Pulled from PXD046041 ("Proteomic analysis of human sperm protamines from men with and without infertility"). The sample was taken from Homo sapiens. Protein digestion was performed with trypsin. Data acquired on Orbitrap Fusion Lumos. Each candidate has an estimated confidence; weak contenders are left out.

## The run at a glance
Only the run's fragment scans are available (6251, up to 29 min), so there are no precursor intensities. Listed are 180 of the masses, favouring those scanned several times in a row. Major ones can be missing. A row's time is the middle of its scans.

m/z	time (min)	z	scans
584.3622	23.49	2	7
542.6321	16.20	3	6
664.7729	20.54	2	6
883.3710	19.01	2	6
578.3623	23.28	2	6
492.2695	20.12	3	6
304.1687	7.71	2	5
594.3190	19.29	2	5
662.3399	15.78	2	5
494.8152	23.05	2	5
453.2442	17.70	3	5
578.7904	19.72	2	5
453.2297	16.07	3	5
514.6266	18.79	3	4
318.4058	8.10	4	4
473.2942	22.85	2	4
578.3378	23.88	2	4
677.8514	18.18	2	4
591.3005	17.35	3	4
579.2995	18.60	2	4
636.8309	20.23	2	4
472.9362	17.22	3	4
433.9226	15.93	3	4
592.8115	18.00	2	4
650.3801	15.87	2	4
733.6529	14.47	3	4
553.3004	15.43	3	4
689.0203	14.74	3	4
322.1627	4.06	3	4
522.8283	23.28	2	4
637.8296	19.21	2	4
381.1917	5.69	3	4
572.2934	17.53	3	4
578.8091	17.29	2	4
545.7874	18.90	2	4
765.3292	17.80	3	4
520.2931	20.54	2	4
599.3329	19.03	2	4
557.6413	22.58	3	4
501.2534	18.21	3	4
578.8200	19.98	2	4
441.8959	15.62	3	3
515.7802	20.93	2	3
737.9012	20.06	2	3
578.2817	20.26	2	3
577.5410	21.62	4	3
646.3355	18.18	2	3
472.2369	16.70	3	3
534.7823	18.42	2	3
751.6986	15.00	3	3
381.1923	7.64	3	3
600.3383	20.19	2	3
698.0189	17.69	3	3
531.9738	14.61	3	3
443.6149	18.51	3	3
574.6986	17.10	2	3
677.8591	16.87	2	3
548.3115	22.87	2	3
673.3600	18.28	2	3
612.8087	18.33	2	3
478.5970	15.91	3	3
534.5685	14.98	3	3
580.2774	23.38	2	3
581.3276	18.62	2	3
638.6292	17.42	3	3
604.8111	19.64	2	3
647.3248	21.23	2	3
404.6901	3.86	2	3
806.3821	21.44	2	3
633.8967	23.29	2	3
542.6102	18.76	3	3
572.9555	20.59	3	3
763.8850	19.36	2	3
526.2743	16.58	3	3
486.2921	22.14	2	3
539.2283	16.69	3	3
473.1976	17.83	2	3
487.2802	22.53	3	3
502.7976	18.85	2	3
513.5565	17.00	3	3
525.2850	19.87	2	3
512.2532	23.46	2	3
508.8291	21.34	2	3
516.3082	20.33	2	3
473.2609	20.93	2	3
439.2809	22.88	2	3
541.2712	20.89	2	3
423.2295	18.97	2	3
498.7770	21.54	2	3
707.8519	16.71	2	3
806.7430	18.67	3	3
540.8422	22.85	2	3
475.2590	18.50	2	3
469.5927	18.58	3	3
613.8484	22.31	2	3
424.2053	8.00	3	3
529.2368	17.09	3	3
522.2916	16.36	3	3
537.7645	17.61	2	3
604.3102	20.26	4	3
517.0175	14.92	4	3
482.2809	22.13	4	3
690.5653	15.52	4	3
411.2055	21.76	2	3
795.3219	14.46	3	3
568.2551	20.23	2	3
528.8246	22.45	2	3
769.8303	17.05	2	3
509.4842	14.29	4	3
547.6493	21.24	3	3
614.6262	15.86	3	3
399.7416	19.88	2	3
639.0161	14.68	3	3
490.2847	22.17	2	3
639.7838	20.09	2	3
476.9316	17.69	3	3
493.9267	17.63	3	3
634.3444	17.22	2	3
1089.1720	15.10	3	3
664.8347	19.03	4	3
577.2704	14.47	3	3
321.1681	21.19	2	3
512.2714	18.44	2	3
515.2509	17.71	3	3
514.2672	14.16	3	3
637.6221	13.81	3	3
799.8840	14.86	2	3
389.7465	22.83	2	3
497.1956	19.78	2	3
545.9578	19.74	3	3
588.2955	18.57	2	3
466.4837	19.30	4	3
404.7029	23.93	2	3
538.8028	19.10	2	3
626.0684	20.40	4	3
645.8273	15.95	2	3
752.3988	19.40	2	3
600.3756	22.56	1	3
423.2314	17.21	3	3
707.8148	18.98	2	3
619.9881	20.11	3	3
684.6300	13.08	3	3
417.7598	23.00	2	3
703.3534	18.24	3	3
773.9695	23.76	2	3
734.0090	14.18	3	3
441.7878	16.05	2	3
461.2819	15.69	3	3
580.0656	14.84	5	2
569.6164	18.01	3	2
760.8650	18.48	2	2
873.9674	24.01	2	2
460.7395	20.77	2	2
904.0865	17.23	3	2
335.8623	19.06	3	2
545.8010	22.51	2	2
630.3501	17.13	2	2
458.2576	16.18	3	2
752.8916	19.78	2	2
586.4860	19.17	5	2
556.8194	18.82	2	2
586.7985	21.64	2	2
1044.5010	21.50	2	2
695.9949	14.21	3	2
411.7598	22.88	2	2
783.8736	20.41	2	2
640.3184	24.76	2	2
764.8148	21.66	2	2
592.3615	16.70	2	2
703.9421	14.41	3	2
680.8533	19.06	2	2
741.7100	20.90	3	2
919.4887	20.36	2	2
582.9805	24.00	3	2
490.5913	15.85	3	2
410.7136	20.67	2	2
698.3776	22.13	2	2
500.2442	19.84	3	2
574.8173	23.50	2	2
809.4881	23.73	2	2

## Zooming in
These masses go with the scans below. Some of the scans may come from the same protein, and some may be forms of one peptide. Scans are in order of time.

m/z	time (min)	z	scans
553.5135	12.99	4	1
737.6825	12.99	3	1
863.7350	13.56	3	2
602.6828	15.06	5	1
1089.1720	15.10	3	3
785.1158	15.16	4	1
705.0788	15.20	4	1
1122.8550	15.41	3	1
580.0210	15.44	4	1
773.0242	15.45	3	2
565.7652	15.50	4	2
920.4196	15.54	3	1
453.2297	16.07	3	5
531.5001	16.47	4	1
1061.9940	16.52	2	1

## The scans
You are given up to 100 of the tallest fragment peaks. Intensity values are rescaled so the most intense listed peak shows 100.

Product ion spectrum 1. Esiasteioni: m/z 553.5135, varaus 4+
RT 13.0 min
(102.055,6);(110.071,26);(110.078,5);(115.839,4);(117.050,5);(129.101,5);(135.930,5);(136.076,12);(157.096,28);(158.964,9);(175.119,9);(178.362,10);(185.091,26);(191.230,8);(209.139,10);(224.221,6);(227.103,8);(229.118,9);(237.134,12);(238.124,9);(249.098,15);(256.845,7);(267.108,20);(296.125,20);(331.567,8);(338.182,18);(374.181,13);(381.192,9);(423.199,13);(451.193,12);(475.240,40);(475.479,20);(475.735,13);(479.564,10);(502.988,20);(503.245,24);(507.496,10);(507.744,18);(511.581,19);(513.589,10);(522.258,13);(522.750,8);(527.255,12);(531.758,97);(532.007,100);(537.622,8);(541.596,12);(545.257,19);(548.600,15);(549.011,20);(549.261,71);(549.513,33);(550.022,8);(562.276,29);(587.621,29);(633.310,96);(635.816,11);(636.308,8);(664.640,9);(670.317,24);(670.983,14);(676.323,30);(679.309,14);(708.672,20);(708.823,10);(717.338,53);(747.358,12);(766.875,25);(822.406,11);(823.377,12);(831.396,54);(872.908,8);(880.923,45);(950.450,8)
Peak annotations: 175.119 y1 +R | 338.182 y2 +Y | 475.240 y3 +H | 238.124 y3^2 | 562.276 y4 +S | 747.358 y6 +GQ | 374.181 y6^2 | 381.192 y9^3 +RTH | 635.816 y10^2 +E | 717.338 y11^2 +Y | 766.875 y12^2 +V | 511.581 y12^3 | 831.396 y13^2 +E | 880.923 y14^2 +V | 587.621 y14^3 | 633.310 y15^3 +H | 676.323 y16^3 +E | 507.496 y16^4 | 708.672 y17^3 +P | 531.758 y17^4 | 185.091 b2 +SP | 451.193 b4 +EH | 679.309 b6 +VE | 545.257 y4-NH3 | 708.823 y11-NH3^2 | 296.125 b3-H2O | 157.096 a2 | 423.199 a4 | 549.011 prec-H2O^4 | 549.261 prec-NH3^4 | 209.139 int. HV-CO | 227.103 int. PE | 229.118 int. VE | 237.134 int. HV | 249.098 int. EH-H2O | 267.108 int. EH | 102.055 imm E | 110.071 imm H | 136.076 imm Y | 507.744 y16^4+i | 532.007 y17^4+i | 549.513 prec-NH3^4+i
Putative peptide: SPEHVEVYERTHGQSHYR - secure

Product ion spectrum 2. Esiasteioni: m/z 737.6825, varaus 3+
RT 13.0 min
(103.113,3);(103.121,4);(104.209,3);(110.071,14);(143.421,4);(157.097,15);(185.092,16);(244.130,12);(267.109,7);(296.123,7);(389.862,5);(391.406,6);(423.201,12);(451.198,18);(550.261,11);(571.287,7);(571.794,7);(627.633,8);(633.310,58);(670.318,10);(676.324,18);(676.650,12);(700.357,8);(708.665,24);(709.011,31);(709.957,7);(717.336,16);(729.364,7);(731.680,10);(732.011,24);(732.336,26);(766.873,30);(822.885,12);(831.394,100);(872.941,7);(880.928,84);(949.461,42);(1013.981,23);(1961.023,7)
The same neutral mass as scan 1, in a different charge state and at about the same time. Shared peaks include that scan's b2, b4, y11^2, y12^2, y13^2, y14^2, y15^3 and y16^3.
Peak annotations: 571.287 y9^2 | 717.336 y11^2 +YE | 766.873 y12^2 +V | 831.394 y13^2 +E | 880.928 y14^2 +V | 949.461 y15^2 +H | 633.310 y15^3 | 1013.981 y16^2 +E | 676.324 y16^3 | 185.092 b2 +SP | 451.198 b4 +EH | 550.261 b5 +V | 822.885 y13-NH3^2 | 296.123 b3-H2O | 157.097 a2 | 423.201 a4 | 731.680 prec-H2O^3 | 732.011 prec-NH3^3 | 267.109 int. EH | 110.071 imm H | 571.794 y9^2+i
Putative peptide: SPEHVEVYERTHGQSHYR - probable

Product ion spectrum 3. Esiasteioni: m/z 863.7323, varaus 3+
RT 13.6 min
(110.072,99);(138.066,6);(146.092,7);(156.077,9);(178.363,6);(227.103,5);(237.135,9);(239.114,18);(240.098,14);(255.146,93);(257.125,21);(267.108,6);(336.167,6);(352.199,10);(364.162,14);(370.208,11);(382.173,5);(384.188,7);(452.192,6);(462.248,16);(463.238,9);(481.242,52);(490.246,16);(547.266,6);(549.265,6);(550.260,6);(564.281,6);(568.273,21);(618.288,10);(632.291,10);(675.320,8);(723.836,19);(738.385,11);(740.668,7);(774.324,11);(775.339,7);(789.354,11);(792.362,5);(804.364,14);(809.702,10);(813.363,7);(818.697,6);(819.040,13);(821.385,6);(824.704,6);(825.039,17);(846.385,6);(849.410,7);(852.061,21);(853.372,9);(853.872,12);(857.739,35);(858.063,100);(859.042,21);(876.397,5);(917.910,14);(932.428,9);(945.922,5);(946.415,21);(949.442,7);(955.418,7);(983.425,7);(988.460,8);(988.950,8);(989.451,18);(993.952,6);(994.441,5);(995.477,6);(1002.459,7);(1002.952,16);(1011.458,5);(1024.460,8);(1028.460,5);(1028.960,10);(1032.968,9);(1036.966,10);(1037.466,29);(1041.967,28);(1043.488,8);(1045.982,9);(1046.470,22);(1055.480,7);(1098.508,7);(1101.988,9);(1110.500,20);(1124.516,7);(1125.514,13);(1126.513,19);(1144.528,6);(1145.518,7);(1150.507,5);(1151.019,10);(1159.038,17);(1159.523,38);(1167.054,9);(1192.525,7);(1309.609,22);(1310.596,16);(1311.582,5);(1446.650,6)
Peak annotations: 255.146 y2 +HV | 384.188 y3 +E | 481.242 y4 +P | 568.273 y5 +S | 738.385 y7 +GL | 995.477 y9 +EQ | 1124.516 y10 +E | 1309.609 y12 +GQ | 1446.650 y13 +H | 723.836 y13^2 | 792.362 y14^2 +H | 1041.967 y19^2 | 1110.500 y20^2 +H | 740.668 y20^3 | 1167.054 y21^2 +L | 257.125 b2 +QQ | 370.208 b3 +L | 564.281 b5 +HG | 821.385 b7 +QE | 949.442 b8 +Q | 1011.458 b18^2 | 237.135 y2-H2O | 463.238 y4-H2O | 550.260 y5-H2O | 849.410 y8-NH3 | 618.288 y11-NH3^2 | 876.397 y16-NH3^2 | 1032.968 y19-H2O^2 | 1101.988 y20-NH3^2 | 239.114 b2-H2O | 240.098 b2-NH3 | 352.199 b3-H2O | 490.246 b4-NH3 | 547.266 b5-NH3 | 675.320 b6-NH3 | 804.364 b7-NH3 | 932.428 b8-NH3 | 988.460 b9-H2O | 989.451 b9-NH3 | 1125.514 b10-H2O | 1126.513 b10-NH3 | 632.291 b11-NH3^2 | 789.354 b14-NH3^2 | 853.372 b15-H2O^2 | 853.872 b15-NH3^2 | 917.910 b16-NH3^2 | 945.922 b17-H2O^2 | 946.415 b17-NH3^2 | 1002.459 b18-H2O^2 | 1002.952 b18-NH3^2 | 1045.982 b19-H2O^2 | 1046.470 b19-NH3^2 | 1159.038 b21-H2O^2 | 1159.523 b21-NH3^2 | 857.739 prec-H2O^3 | 858.063 prec-NH3^3 | 227.103 int. PE | 267.108 int. EH | 364.162 int. PEH | 452.192 int. HGQE | 110.072 imm H
Putative peptide: QQLHGQEQGHHGQEEQGLSPEHV - secure

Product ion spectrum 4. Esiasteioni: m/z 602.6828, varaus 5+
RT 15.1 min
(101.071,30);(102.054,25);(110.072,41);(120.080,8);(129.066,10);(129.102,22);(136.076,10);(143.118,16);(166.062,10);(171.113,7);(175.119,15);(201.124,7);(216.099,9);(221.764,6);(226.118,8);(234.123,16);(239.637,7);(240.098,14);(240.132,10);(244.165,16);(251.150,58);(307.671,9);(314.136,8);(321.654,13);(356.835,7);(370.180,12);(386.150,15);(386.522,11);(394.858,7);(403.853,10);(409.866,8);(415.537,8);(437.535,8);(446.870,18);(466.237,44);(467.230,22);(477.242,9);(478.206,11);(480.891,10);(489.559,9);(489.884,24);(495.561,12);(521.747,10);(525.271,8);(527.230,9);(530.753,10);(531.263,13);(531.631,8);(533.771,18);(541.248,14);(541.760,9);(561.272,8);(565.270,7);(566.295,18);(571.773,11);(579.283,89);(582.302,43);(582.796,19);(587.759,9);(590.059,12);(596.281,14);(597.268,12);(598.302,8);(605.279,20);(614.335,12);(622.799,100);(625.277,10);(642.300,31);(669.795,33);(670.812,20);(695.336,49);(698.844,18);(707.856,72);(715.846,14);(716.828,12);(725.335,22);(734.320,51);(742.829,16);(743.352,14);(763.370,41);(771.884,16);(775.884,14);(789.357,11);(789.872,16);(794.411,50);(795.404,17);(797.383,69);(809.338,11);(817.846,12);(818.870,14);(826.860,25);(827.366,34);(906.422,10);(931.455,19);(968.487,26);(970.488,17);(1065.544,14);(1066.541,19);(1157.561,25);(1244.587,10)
Peak annotations: 175.119 y1 +R | 467.230 y3 +YE | 566.295 y4 +V | 695.336 y5 +E | 794.411 y6 +V | 931.455 y7 +H | 466.237 y7^2 | 530.753 y8^2 +E | 1157.561 y9 +P | 579.283 y9^2 | 386.522 y9^3 | 1244.587 y10 +S | 622.799 y10^2 | 415.537 y10^3 | 707.856 y12^2 +GL | 771.884 y13^2 +Q | 251.150 b2 +LH | 565.270 b5 +GQE | 541.248 b10^2 | 605.279 b11^2 +Q | 403.853 b11^3 | 669.795 b12^2 +E | 446.870 b12^3 | 734.320 b13^2 +E | 489.884 b13^3 | 826.860 b15^2 +QG | 521.747 y8-H2O^2 | 698.844 y12-H2O^2 | 763.370 y13-NH3^2 | 596.281 b11-H2O^2 | 789.357 b14-H2O^2 | 817.846 b15-H2O^2 | 143.118 int. GL-CO | 171.113 int. GL | 201.124 int. LS | 314.136 int. SPE | 101.071 imm Q | 102.054 imm E | 110.072 imm H | 136.076 imm Y | 827.366 b15^2+i
Putative peptide: LHGQEQGHHGQEEQGLSPEHVEVYER - secure

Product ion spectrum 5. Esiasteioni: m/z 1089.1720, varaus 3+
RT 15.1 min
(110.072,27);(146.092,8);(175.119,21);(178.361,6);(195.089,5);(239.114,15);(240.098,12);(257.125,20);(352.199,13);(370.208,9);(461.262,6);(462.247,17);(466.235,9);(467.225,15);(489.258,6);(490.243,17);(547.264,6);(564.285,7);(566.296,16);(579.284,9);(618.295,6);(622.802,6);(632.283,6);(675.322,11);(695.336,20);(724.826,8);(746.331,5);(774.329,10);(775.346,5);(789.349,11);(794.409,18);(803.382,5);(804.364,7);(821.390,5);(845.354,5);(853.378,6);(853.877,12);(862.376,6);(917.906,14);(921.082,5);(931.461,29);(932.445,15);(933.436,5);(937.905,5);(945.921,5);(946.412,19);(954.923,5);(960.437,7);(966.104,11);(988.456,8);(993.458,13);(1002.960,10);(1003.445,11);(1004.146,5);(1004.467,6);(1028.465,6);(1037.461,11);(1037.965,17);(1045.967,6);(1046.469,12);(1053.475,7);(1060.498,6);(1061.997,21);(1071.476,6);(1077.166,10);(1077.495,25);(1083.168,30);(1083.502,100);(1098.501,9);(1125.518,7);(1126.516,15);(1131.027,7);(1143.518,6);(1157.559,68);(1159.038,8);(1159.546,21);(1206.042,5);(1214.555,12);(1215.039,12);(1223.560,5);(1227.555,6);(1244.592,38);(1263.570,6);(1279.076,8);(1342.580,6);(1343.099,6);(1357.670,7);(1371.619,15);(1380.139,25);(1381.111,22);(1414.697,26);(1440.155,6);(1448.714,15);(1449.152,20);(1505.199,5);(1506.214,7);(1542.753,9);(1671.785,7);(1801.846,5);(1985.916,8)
Against scan 4, this peptide measures about 256.12 Da heavier. Recurring here: that scan's y5, y6, y7, y7^2, y9, y9^2, y10 and y10^2. Moved by the same mass, divided by the ion's charge: that scan's b5 to 821.390 (b7 here), b13^2 to 862.376 (b15^2 here), b15^2 to 954.923 (b17^2 here).
Peak annotations: 175.119 y1 +R | 467.225 y3 +YE | 566.296 y4 +V | 695.336 y5 +E | 794.409 y6 +V | 931.461 y7 +H | 466.235 y7^2 | 1060.498 y8 +E | 1157.559 y9 +P | 579.284 y9^2 | 1244.592 y10 +S | 622.802 y10^2 | 1357.670 y11 +L | 1414.697 y12 +G | 1542.753 y13 +Q | 1671.785 y14 +E | 1985.916 y17 +GQE | 993.458 y17^2 | 1061.997 y18^2 +H | 1159.038 y20^2 +GH | 1380.139 y24^2 | 966.104 y25^3 +H | 1505.199 y26^2 +L | 257.125 b2 +QQ | 370.208 b3 +L | 564.285 b5 +HG | 821.390 b7 +QE | 1143.518 b10 +QGH | 862.376 b15^2 | 954.923 b17^2 +QG | 1227.555 y10-NH3 | 1053.475 y18-NH3^2 | 1214.555 y21-NH3^2 | 1279.076 y22-NH3^2 | 1343.099 y23-NH3^2 | 1371.619 y24-NH3^2 | 1440.155 y25-NH3^2 | 239.114 b2-H2O | 240.098 b2-NH3 | 352.199 b3-H2O | 489.258 b4-H2O | 490.243 b4-NH3 | 547.264 b5-NH3 | 675.322 b6-NH3 | 803.382 b7-H2O | 804.364 b7-NH3 | 988.456 b9-H2O | 1125.518 b10-H2O | 1126.516 b10-NH3 | 1263.570 b11-NH3 | 632.283 b11-NH3^2 | 724.826 b13-NH3^2 | 789.349 b14-NH3^2 | 853.378 b15-H2O^2 | 853.877 b15-NH3^2 | 917.906 b16-NH3^2 | 945.921 b17-H2O^2 | 946.412 b17-NH3^2 | 1002.960 b18-NH3^2 | 1045.967 b19-H2O^2 | 1046.469 b19-NH3^2 | 1083.168 prec-H2O^3 | 1083.502 prec-NH3^3 | 195.089 int. HG | 110.072 imm H | 1159.546 y20^2+i
Putative peptide: QQLHGQEQGHHGQEEQGLSPEHVEVYER - secure

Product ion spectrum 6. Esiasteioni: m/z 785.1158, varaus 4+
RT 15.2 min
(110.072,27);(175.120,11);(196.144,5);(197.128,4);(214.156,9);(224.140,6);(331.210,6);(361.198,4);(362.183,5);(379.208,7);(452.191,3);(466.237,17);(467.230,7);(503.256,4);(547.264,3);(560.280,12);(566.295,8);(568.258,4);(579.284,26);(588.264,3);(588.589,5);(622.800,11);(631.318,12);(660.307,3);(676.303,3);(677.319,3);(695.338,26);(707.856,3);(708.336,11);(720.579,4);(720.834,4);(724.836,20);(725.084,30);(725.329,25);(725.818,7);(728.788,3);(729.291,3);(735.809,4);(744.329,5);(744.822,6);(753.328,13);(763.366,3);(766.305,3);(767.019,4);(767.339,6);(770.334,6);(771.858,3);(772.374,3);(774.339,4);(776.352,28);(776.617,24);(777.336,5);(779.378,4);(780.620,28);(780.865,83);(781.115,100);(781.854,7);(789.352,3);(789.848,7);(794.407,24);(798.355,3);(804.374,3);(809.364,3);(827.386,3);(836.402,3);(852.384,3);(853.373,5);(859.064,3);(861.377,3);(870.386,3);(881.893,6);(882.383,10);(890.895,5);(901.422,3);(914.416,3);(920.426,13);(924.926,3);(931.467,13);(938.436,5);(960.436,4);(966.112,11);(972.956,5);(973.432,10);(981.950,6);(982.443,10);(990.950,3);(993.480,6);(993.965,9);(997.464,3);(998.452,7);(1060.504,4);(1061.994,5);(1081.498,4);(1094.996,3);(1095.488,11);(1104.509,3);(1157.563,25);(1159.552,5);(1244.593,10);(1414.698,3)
Relative to scan 4, the neutral mass is about 128.06 Da heavier. Recurring here: scan 4's y6, y7, y7^2, y9, y9^2, y10, y10^2 and y12^2. Moved by the same mass, divided by the ion's charge: scan 4's b2 to 379.208 (b3 here), b13^2 to 798.355 (b14^2 here), b15^2 to 890.895 (b16^2 here).
Peak annotations: 175.120 y1 +R | 467.230 y3 +YE | 566.295 y4 +V | 695.338 y5 +E | 794.407 y6 +V | 931.467 y7 +H | 466.237 y7^2 | 1060.504 y8 +E | 1157.563 y9 +P | 579.284 y9^2 | 1244.593 y10 +S | 622.800 y10^2 | 1414.698 y12 +GL | 707.856 y12^2 | 836.402 y14^2 +EQ | 993.480 y17^2 +GQE | 1061.994 y18^2 +H | 708.336 y18^3 | 901.422 y23^3 | 920.426 y24^3 +G | 966.112 y25^3 +H | 379.208 b3 +QLH | 798.355 b14^2 | 890.895 b16^2 +QG | 990.950 b18^2 +LS | 677.319 y5-H2O | 763.366 y13-NH3^2 | 224.140 b2-H2O | 361.198 b3-H2O | 362.183 b3-NH3 | 547.264 b5-NH3 | 676.303 b6-NH3 | 804.374 b7-NH3 | 861.377 b8-NH3 | 997.464 b9-H2O | 998.452 b9-NH3 | 568.258 b10-NH3^2 | 660.307 b12-H2O^2 | 724.836 b13-H2O^2 | 789.352 b14-H2O^2 | 789.848 b14-NH3^2 | 853.373 b15-H2O^2 | 881.893 b16-H2O^2 | 882.383 b16-NH3^2 | 938.436 b17-H2O^2 | 981.950 b18-H2O^2 | 982.443 b18-NH3^2 | 1094.996 b20-H2O^2 | 1095.488 b20-NH3^2 | 214.156 a2 | 780.620 prec-H2O^4 | 780.865 prec-NH3^4 | 452.191 int. HGQE | 110.072 imm H | 781.115 prec-NH3^4+i
Putative peptide: QLHGQEQGHHGQEEQGLSPEHVEVYER - secure

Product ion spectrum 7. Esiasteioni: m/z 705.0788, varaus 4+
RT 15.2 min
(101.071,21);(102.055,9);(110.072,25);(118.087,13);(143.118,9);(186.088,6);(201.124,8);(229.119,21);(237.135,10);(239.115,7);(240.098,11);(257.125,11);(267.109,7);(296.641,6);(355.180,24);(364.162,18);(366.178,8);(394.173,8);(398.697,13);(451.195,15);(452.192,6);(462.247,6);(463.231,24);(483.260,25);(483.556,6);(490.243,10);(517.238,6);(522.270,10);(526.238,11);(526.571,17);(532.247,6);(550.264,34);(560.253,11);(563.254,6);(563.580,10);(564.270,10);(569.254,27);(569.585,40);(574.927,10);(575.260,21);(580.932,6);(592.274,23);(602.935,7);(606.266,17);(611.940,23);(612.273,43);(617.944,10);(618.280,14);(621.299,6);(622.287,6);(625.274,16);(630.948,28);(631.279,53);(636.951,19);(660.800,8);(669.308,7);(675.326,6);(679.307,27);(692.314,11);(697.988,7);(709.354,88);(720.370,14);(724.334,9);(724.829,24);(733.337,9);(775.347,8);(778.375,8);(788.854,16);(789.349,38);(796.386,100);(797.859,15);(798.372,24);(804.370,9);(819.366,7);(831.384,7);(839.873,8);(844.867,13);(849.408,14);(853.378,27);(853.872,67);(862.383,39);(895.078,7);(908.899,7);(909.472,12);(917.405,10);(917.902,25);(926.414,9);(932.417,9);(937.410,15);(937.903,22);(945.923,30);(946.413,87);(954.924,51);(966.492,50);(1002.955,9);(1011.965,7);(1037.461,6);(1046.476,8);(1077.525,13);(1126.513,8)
Compared with scan 3, this peptide measures about 228.11 Da heavier. The peaks in common include scan 3's b2. Moved by the same mass: scan 3's y2 to 483.260 (y4 here), y4 to 709.354 (y6 here), y5 to 796.386 (y7 here), y7 to 966.492 (y9 here).
Peak annotations: 118.087 y1 +V | 483.260 y4 +HVE | 709.354 y6 +PE | 355.180 y6^2 | 796.386 y7 +S | 398.697 y7^2 | 909.472 y8 +L | 966.492 y9 +G | 257.125 b2 +QQ | 669.308 b12^2 | 733.337 b13^2 +Q | 797.859 b14^2 +E | 532.247 b14^3 | 862.383 b15^2 +E | 575.260 b15^3 | 926.414 b16^2 +Q | 617.944 b16^3 | 954.924 b17^2 +G | 636.951 b17^3 | 229.119 y2-H2O | 778.375 y7-H2O | 1077.525 y10-NH3 | 239.115 b2-H2O | 240.098 b2-NH3 | 490.243 b4-NH3 | 675.326 b6-NH3 | 804.370 b7-NH3 | 932.417 b8-NH3 | 1126.513 b10-NH3 | 660.800 b12-NH3^2 | 724.334 b13-H2O^2 | 724.829 b13-NH3^2 | 788.854 b14-H2O^2 | 789.349 b14-NH3^2 | 853.378 b15-H2O^2 | 853.872 b15-NH3^2 | 917.405 b16-H2O^2 | 917.902 b16-NH3^2 | 945.923 b17-H2O^2 | 946.413 b17-NH3^2 | 1002.955 b18-NH3^2 | 1046.476 b19-NH3^2 | 101.071 a1 | 186.088 int. GQ | 201.124 int. LS | 237.135 int. HV | 267.109 int. EH | 364.162 int. PEH | 366.178 int. EHV | 451.195 int. SPEH | 452.192 int. HGQE | 463.231 int. PEHV | 592.274 int. PEHVE | 102.055 imm E | 110.072 imm H | 618.280 b16^3+i
Putative peptide: QQLHGQEQGHHGQEEQGLSPEHVEV - probable

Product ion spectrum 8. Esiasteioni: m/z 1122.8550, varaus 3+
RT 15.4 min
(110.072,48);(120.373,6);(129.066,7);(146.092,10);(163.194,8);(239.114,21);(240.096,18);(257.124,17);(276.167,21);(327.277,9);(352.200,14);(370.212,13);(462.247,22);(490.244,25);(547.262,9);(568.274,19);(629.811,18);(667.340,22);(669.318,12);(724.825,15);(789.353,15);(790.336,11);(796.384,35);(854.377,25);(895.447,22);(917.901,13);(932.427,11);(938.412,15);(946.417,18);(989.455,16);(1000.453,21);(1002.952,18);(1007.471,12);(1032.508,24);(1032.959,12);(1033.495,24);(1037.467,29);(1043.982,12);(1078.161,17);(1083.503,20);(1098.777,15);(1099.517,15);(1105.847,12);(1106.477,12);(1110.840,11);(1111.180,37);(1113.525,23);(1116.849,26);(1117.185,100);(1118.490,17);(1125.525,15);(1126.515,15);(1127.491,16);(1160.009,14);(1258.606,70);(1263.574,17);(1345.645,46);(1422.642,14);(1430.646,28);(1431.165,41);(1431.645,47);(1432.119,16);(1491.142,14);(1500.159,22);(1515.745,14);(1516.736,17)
Relative to scan 5, the neutral mass is about 101.05 Da heavier. Recurring here: that scan's b2 and b3. Shifted by that mass: that scan's y1 to 276.167 (y2 here), y3 to 568.274 (y4 here), y4 to 667.340 (y5 here), y5 to 796.384 (y6 here), y6 to 895.447 (y7 here).
Peak annotations: 276.167 y2 +RT | 568.274 y4 +YE | 667.340 y5 +V | 796.384 y6 +E | 895.447 y7 +V | 1032.508 y8 +H | 1258.606 y10 +PE | 629.811 y10^2 | 1345.645 y11 +S | 1515.745 y13 +GL | 1043.982 y18^2 | 1430.646 y25^2 | 257.124 b2 +QQ | 370.212 b3 +L | 669.318 b12^2 | 239.114 b2-H2O | 240.096 b2-NH3 | 352.200 b3-H2O | 490.244 b4-NH3 | 547.262 b5-NH3 | 932.427 b8-NH3 | 989.455 b9-NH3 | 1125.525 b10-H2O | 1126.515 b10-NH3 | 1263.574 b11-NH3 | 724.825 b13-NH3^2 | 789.353 b14-NH3^2 | 917.901 b16-NH3^2 | 946.417 b17-NH3^2 | 1002.952 b18-NH3^2 | 1116.849 prec-H2O^3 | 1117.185 prec-NH3^3 | 110.072 imm H | 1516.736 y13+i
Putative peptide: QQLHGQEQGHHGQEEQGLSPEHVEVYERT - secure

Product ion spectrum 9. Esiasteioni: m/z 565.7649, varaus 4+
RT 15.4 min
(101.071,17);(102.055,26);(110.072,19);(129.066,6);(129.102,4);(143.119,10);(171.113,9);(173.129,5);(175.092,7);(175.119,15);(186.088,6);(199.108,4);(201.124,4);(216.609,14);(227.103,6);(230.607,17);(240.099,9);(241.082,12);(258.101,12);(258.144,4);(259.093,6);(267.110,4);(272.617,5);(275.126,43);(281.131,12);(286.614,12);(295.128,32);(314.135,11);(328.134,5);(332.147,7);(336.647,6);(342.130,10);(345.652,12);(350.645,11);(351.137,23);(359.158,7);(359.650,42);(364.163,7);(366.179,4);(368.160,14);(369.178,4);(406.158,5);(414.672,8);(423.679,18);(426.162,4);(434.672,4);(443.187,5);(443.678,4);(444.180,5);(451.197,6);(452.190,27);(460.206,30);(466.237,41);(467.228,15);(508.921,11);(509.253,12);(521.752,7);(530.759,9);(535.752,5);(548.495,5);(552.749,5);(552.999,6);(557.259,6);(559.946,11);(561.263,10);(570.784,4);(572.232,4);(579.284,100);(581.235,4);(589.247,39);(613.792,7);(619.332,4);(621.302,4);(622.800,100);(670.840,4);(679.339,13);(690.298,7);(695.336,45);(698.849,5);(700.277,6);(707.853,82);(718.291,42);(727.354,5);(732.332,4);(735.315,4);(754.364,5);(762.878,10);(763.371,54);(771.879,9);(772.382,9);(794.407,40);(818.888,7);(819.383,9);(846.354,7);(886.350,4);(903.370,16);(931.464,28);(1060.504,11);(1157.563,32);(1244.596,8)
Against scan 4, the neutral mass is about 749.35 Da lighter. Recurring here: that scan's y7^2, y8^2, y9, y9^2, y10, y10^2, y12^2 and y13^2. Moved by the same mass, divided by the ion's charge: scan 4's b11^2 to 230.607 (b4^2 here), b12^2 to 295.128 (b5^2 here), b13^2 to 359.650 (b6^2 here), b15^2 to 452.190 (b8^2 here).
Peak annotations: 175.119 y1 +R | 467.228 y3 +YE | 695.336 y5 +EV | 794.407 y6 +V | 931.464 y7 +H | 466.237 y7^2 | 1060.504 y8 +E | 530.759 y8^2 | 1157.563 y9 +P | 579.284 y9^2 | 1244.596 y10 +S | 622.800 y10^2 | 679.339 y11^2 +L | 707.853 y12^2 +G | 771.879 y13^2 +Q | 275.126 b2 +HH | 332.147 b3 +G | 460.206 b4 +Q | 230.607 b4^2 | 589.247 b5 +E | 295.128 b5^2 | 718.291 b6 +E | 359.650 b6^2 | 846.354 b7 +Q | 423.679 b7^2 | 903.370 b8 +G | 452.190 b8^2 | 521.752 y8-H2O^2 | 613.792 y10-H2O^2 | 698.849 y12-H2O^2 | 762.878 y13-H2O^2 | 763.371 y13-NH3^2 | 314.135 b3-H2O | 286.614 b5-NH3^2 | 700.277 b6-H2O | 350.645 b6-H2O^2 | 351.137 b6-NH3^2 | 414.672 b7-H2O^2 | 886.350 b8-NH3 | 443.678 b8-NH3^2 | 690.298 a6 | 561.263 prec-H2O^4 | 143.119 int. GL-CO | 171.113 int. GL | 173.129 int. LS-CO | 186.088 int. GQ | 199.108 int. PE-CO | 201.124 int. LS | 227.103 int. PE | 241.082 int. EE-H2O | 258.144 int. GLS | 259.093 int. EE | 267.110 int. EH | 364.163 int. PEH | 366.179 int. EHV | 451.197 int. SPEH | 101.071 imm Q | 102.055 imm E | 110.072 imm H | 444.180 b8-NH3^2+i | 772.382 y13^2+i
Putative peptide: HHGQEEQGLSPEHVEVYER - secure

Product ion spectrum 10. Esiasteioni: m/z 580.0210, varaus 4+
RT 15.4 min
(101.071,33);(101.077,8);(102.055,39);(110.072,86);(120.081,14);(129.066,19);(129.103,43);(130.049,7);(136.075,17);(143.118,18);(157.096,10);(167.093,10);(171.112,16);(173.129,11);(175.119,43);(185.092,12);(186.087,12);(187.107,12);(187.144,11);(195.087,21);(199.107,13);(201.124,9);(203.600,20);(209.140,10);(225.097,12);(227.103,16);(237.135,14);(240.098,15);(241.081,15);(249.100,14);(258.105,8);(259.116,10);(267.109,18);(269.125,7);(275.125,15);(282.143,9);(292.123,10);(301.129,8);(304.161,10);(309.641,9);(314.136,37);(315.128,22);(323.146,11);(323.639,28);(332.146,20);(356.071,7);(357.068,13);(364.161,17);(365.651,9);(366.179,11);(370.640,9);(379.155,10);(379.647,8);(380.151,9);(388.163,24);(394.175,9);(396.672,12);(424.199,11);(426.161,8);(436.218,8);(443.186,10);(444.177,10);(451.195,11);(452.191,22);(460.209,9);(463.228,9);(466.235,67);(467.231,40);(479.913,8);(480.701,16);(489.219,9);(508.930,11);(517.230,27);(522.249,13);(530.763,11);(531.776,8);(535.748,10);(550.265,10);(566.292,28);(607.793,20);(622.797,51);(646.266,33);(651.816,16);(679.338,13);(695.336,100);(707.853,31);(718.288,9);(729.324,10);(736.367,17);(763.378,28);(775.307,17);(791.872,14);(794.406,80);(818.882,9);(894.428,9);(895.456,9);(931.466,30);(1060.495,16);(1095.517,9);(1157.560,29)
Relative to scan 9, this peptide measures about 57.02 Da heavier. The peaks in common include that scan's y7, y7^2, y8, y8^2, y9, y10^2, y11^2 and y12^2. Moved by the same mass, divided by the ion's charge: scan 9's b2 to 332.146 (b3 here), b4 to 517.230 (b5 here), b4^2 to 259.116 (b5^2 here), b5 to 646.266 (b6 here), b5^2 to 323.639 (b6^2 here).
Peak annotations: 175.119 y1 +R | 304.161 y2 +E | 467.231 y3 +Y | 566.292 y4 +V | 695.336 y5 +E | 794.406 y6 +V | 931.466 y7 +H | 466.235 y7^2 | 1060.495 y8 +E | 530.763 y8^2 | 1157.560 y9 +P | 622.797 y10^2 +S | 679.338 y11^2 +L | 707.853 y12^2 +G | 195.087 b2 +GH | 332.146 b3 +H | 517.230 b5 +GQ | 259.116 b5^2 | 646.266 b6 +E | 323.639 b6^2 | 775.307 b7 +E | 388.163 b7^2 | 452.191 b8^2 +Q | 480.701 b9^2 +G | 522.249 y8-NH3^2 | 763.378 y13-NH3^2 | 314.136 b3-H2O | 315.128 b6-NH3^2 | 379.155 b7-H2O^2 | 379.647 b7-NH3^2 | 443.186 b8-H2O^2 | 167.093 a2 | 143.118 int. GL-CO | 157.096 int. SP-CO | 171.112 int. GL | 173.129 int. LS-CO | 185.092 int. SP | 186.087 int. GQ | 199.107 int. PE-CO | 201.124 int. LS | 209.140 int. HV-CO | 227.103 int. PE | 237.135 int. HV | 249.100 int. EH-H2O | 267.109 int. EH | 275.125 int. HH | 323.146 int. HGQ | 364.161 int. PEH | 366.179 int. EHV | 451.195 int. SPEH | 463.228 int. PEHV | 101.071 imm Q | 102.055 imm E | 110.072 imm H | 136.075 imm Y
Putative peptide: GHHGQEEQGLSPEHVEVYER - secure

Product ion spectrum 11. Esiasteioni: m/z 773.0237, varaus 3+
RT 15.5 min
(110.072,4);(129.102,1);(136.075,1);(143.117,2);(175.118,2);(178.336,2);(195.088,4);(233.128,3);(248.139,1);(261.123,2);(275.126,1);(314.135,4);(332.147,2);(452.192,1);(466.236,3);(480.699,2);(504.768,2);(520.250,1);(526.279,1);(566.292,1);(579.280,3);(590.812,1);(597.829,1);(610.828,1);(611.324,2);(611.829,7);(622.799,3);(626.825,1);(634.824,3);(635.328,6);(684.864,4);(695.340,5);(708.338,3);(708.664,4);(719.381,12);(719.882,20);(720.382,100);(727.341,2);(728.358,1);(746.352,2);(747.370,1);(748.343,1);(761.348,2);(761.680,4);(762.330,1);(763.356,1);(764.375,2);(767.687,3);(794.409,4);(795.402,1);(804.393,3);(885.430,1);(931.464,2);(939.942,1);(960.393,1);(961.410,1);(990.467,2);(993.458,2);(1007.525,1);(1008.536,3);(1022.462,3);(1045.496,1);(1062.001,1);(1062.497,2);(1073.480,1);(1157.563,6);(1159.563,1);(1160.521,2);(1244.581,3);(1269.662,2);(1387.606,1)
Same neutral mass as scan 10, in a different charge state and at about the same time. The peaks in common include that scan's y1, y4, y5, y6, y7, y7^2, y9 and y10^2.
Peak annotations: 175.118 y1 +R | 566.292 y4 +VYE | 695.340 y5 +E | 794.409 y6 +V | 931.464 y7 +H | 466.236 y7^2 | 1157.563 y9 +PE | 579.280 y9^2 | 1244.581 y10 +S | 622.799 y10^2 | 993.458 y17^2 | 1062.001 y18^2 +H | 195.088 b2 +GH | 332.147 b3 +H | 452.192 b8^2 | 960.393 b9 +G | 480.699 b9^2 | 1073.480 b10 +L | 1160.521 b11 +S | 762.330 b14^2 +PEH | 763.356 y13-NH3^2 | 314.135 b3-H2O | 110.072 imm H | 136.075 imm Y | 1062.497 y18^2+i
Putative peptide: GHHGQEEQGLSPEHVEVYER - secure

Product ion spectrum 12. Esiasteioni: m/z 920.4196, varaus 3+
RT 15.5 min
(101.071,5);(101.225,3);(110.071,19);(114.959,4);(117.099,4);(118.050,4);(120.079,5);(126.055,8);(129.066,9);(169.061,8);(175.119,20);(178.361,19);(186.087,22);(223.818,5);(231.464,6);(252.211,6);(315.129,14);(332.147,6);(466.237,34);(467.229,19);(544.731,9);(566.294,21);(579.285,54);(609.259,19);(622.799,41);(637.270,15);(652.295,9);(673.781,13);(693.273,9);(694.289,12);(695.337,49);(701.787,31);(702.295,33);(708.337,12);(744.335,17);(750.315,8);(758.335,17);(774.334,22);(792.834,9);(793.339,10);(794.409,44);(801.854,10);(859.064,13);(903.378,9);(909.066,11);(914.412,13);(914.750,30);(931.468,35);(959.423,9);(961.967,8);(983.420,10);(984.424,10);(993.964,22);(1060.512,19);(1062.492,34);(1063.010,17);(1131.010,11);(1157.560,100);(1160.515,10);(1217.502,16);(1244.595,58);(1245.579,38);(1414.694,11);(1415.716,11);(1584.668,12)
Against scan 4, the neutral mass is about 250.14 Da lighter. Shared peaks include scan 4's y5, y6, y7, y7^2, y9, y9^2, y10 and y10^2. Shifted by that mass, divided by the ion's charge: scan 4's b5 to 315.129 (b3 here), b12^2 to 544.731 (b10^2 here), b13^2 to 609.259 (b11^2 here), b15^2 to 701.787 (b13^2 here).
Peak annotations: 175.119 y1 +R | 467.229 y3 +YE | 566.294 y4 +V | 695.337 y5 +E | 794.409 y6 +V | 931.468 y7 +H | 466.237 y7^2 | 1060.512 y8 +E | 1157.560 y9 +P | 579.285 y9^2 | 1244.595 y10 +S | 622.799 y10^2 | 1414.694 y12 +GL | 186.087 b2 +GQ | 315.129 b3 +E | 637.270 b6 +QGH | 774.334 b7 +H | 959.423 b9 +GQ | 544.731 b10^2 +E | 1217.502 b11 +E | 609.259 b11^2 | 701.787 b13^2 +QG | 758.335 b14^2 +L | 801.854 b15^2 +S | 983.420 b18^2 +PEH | 169.061 b2-NH3 | 693.273 b13-NH3^2 | 1584.668 b15-H2O | 792.834 b15-H2O^2 | 793.339 b15-NH3^2 | 914.412 prec-H2O^3 | 914.750 prec-NH3^3 | 332.147 int. GHH | 101.071 imm Q | 110.071 imm H | 702.295 b13^2+i
Putative peptide: GQEQGHHGQEEQGLSPEHVEVYER - secure

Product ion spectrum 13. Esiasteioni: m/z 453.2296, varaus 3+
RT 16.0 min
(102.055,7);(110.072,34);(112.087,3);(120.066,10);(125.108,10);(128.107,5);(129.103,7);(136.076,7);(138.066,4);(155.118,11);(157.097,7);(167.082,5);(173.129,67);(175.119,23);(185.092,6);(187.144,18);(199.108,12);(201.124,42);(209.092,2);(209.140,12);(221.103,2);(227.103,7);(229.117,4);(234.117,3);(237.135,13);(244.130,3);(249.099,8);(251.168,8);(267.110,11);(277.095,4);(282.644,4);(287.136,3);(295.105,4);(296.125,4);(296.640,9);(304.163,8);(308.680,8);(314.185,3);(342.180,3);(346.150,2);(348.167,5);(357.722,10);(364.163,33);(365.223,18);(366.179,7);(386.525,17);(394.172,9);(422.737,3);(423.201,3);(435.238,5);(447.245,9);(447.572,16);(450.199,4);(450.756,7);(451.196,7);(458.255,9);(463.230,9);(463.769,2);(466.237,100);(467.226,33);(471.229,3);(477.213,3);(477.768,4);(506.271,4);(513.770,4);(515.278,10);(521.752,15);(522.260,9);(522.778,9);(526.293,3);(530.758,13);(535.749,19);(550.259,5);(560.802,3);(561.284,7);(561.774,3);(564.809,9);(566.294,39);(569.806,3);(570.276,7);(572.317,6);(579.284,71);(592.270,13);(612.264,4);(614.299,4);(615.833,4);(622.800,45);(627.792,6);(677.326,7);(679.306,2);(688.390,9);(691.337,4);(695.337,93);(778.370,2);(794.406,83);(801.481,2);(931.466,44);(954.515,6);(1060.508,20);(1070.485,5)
Compared with scan 9, this peptide measures about 902.36 Da lighter. Shared peaks include scan 9's y5, y6, y7, y7^2, y8, y8^2, y9^2 and y10^2.
Peak annotations: 175.119 y1 +R | 304.163 y2 +E | 467.226 y3 +Y | 234.117 y3^2 | 566.294 y4 +V | 695.337 y5 +E | 794.406 y6 +V | 931.466 y7 +H | 466.237 y7^2 | 1060.508 y8 +E | 530.758 y8^2 | 579.284 y9^2 +P | 386.525 y9^3 | 622.800 y10^2 +S | 201.124 b2 +LS | 282.644 b5^2 +PEH | 287.136 y2-NH3 | 450.199 y3-NH3 | 677.326 y5-H2O | 521.752 y8-H2O^2 | 570.276 y9-H2O^2 | 173.129 a2 | 157.097 int. SP-CO | 167.082 int. SP-H2O | 185.092 int. SP | 199.108 int. PE-CO | 209.092 int. PE-H2O | 209.140 int. HV-CO | 227.103 int. PE | 229.117 int. VE | 237.135 int. HV | 249.099 int. EH-H2O | 267.110 int. EH | 346.150 int. PEH-H2O | 348.167 int. EHV-H2O | 364.163 int. PEH | 366.179 int. EHV | 451.196 int. SPEH | 463.230 int. PEHV | 592.270 int. PEHVE | 102.055 imm E | 110.072 imm H | 112.087 imm R-NH3 | 136.076 imm Y
Putative peptide: LSPEHVEVYER - secure

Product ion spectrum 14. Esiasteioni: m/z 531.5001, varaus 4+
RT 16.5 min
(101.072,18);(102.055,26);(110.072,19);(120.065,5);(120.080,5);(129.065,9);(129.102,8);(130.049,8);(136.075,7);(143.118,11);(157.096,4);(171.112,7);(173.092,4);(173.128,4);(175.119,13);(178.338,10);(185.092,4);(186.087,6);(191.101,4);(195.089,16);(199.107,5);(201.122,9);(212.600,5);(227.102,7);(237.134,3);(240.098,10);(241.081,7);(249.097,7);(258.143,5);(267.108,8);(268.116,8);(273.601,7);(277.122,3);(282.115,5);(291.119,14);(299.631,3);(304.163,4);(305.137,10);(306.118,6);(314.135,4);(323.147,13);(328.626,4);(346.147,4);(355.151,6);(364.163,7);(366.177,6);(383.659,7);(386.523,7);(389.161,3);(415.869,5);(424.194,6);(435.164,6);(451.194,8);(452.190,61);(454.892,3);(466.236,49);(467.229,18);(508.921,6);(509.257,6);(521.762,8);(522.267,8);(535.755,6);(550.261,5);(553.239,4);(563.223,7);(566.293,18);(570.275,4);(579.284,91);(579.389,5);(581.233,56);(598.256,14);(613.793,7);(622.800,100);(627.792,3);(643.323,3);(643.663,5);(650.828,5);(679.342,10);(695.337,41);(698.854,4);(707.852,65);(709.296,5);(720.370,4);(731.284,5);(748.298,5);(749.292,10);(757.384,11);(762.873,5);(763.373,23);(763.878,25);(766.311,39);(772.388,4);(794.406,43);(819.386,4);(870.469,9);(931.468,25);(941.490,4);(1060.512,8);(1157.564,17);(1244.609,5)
Relative to scan 9, this peptide measures about 137.06 Da lighter. Recurring here: that scan's y7^2, y8, y9, y9^2, y10, y10^2, y11^2 and y12^2. Moved by the same mass, divided by the ion's charge: that scan's b3 to 195.089 (b2 here), b4 to 323.147 (b3 here), b5 to 452.190 (b4 here), b6 to 581.233 (b5 here), b6^2 to 291.119 (b5^2 here).
Peak annotations: 175.119 y1 +R | 304.163 y2 +E | 467.229 y3 +Y | 566.293 y4 +V | 695.337 y5 +E | 794.406 y6 +V | 931.468 y7 +H | 466.236 y7^2 | 1060.512 y8 +E | 1157.564 y9 +P | 579.284 y9^2 | 386.523 y9^3 | 1244.609 y10 +S | 622.800 y10^2 | 679.342 y11^2 +L | 707.852 y12^2 +G | 195.089 b2 +HG | 323.147 b3 +Q | 452.190 b4 +E | 581.233 b5 +E | 291.119 b5^2 | 709.296 b6 +Q | 355.151 b6^2 | 766.311 b7 +G | 383.659 b7^2 | 570.275 y9-H2O^2 | 613.793 y10-H2O^2 | 698.854 y12-H2O^2 | 762.873 y13-H2O^2 | 763.373 y13-NH3^2 | 305.137 b3-H2O | 306.118 b3-NH3 | 435.164 b4-NH3 | 563.223 b5-H2O | 282.115 b5-H2O^2 | 346.147 b6-H2O^2 | 748.298 b7-H2O | 749.292 b7-NH3 | 424.194 a4 | 553.239 a5 | 143.118 int. GL-CO | 157.096 int. SP-CO | 171.112 int. GL | 173.128 int. LS-CO | 185.092 int. SP | 186.087 int. GQ | 199.107 int. PE-CO | 201.122 int. LS | 227.102 int. PE | 237.134 int. HV | 249.097 int. EH-H2O | 258.143 int. GLS | 267.108 int. EH | 314.135 int. SPE | 364.163 int. PEH | 366.177 int. EHV | 451.194 int. SPEH | 101.072 imm Q | 102.055 imm E | 110.072 imm H | 136.075 imm Y | 763.878 y13-NH3^2+i
Putative peptide: HGQEEQGLSPEHVEVYER - secure

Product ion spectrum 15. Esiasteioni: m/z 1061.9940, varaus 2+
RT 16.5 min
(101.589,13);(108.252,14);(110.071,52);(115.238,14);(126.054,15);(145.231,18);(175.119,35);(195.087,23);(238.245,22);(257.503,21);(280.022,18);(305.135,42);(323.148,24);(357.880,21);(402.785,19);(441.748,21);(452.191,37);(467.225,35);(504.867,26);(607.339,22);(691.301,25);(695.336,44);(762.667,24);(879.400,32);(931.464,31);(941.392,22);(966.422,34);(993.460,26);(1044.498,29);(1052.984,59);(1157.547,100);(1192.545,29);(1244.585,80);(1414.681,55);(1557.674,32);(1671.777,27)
Same neutral mass as scan 14, in a different charge state and at about the same time. Recurring here: scan 14's b3, b4, y1, y3, y5, y7, y9 and y10.
Peak annotations: 175.119 y1 +R | 467.225 y3 +YE | 695.336 y5 +EV | 931.464 y7 +HV | 1157.547 y9 +PE | 1244.585 y10 +S | 1414.681 y12 +GL | 1671.777 y14 +EQ | 993.460 y17^2 +GQE | 195.087 b2 +HG | 323.148 b3 +Q | 452.191 b4 +E | 879.400 b8 | 966.422 b9 +S | 1192.545 b11 +PE | 1557.674 b14 +HVE | 305.135 b3-H2O | 1052.984 prec-H2O^2 | 110.071 imm H
Putative peptide: HGQEEQGLSPEHVEVYER - secure

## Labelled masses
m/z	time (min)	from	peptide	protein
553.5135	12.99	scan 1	SPEHVEVYERTHGQSHYR	PRM2
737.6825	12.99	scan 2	SPEHVEVYERTHGQSHYR	PRM2
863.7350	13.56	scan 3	QQLHGQEQGHHGQEEQGLSPEHV	PRM2
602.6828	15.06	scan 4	LHGQEQGHHGQEEQGLSPEHVEVYER	PRM2
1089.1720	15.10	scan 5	QQLHGQEQGHHGQEEQGLSPEHVEVYER	PRM2
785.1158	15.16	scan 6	QLHGQEQGHHGQEEQGLSPEHVEVYER	PRM2
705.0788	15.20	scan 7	QQLHGQEQGHHGQEEQGLSPEHVEV	PRM2
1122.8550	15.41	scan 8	QQLHGQEQGHHGQEEQGLSPEHVEVYERT	PRM2
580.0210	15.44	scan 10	GHHGQEEQGLSPEHVEVYER	PRM2
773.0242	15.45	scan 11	GHHGQEEQGLSPEHVEVYER	PRM2
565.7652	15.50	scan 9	HHGQEEQGLSPEHVEVYER	PRM2
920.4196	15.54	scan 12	GQEQGHHGQEEQGLSPEHVEVYER	PRM2
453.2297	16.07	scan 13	LSPEHVEVYER	PRM2
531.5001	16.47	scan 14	HGQEEQGLSPEHVEVYER	PRM2
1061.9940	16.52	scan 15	HGQEEQGLSPEHVEVYER	PRM2

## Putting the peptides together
- Scans 1, 2, 3, 4, 5, 6, 7, 8, 9, 10, 11, 12, 13, 14 and 15: 12 peptides of Protamine-2 (PRM2, P04554). These scans cover residues 19-54 of its 102 residues.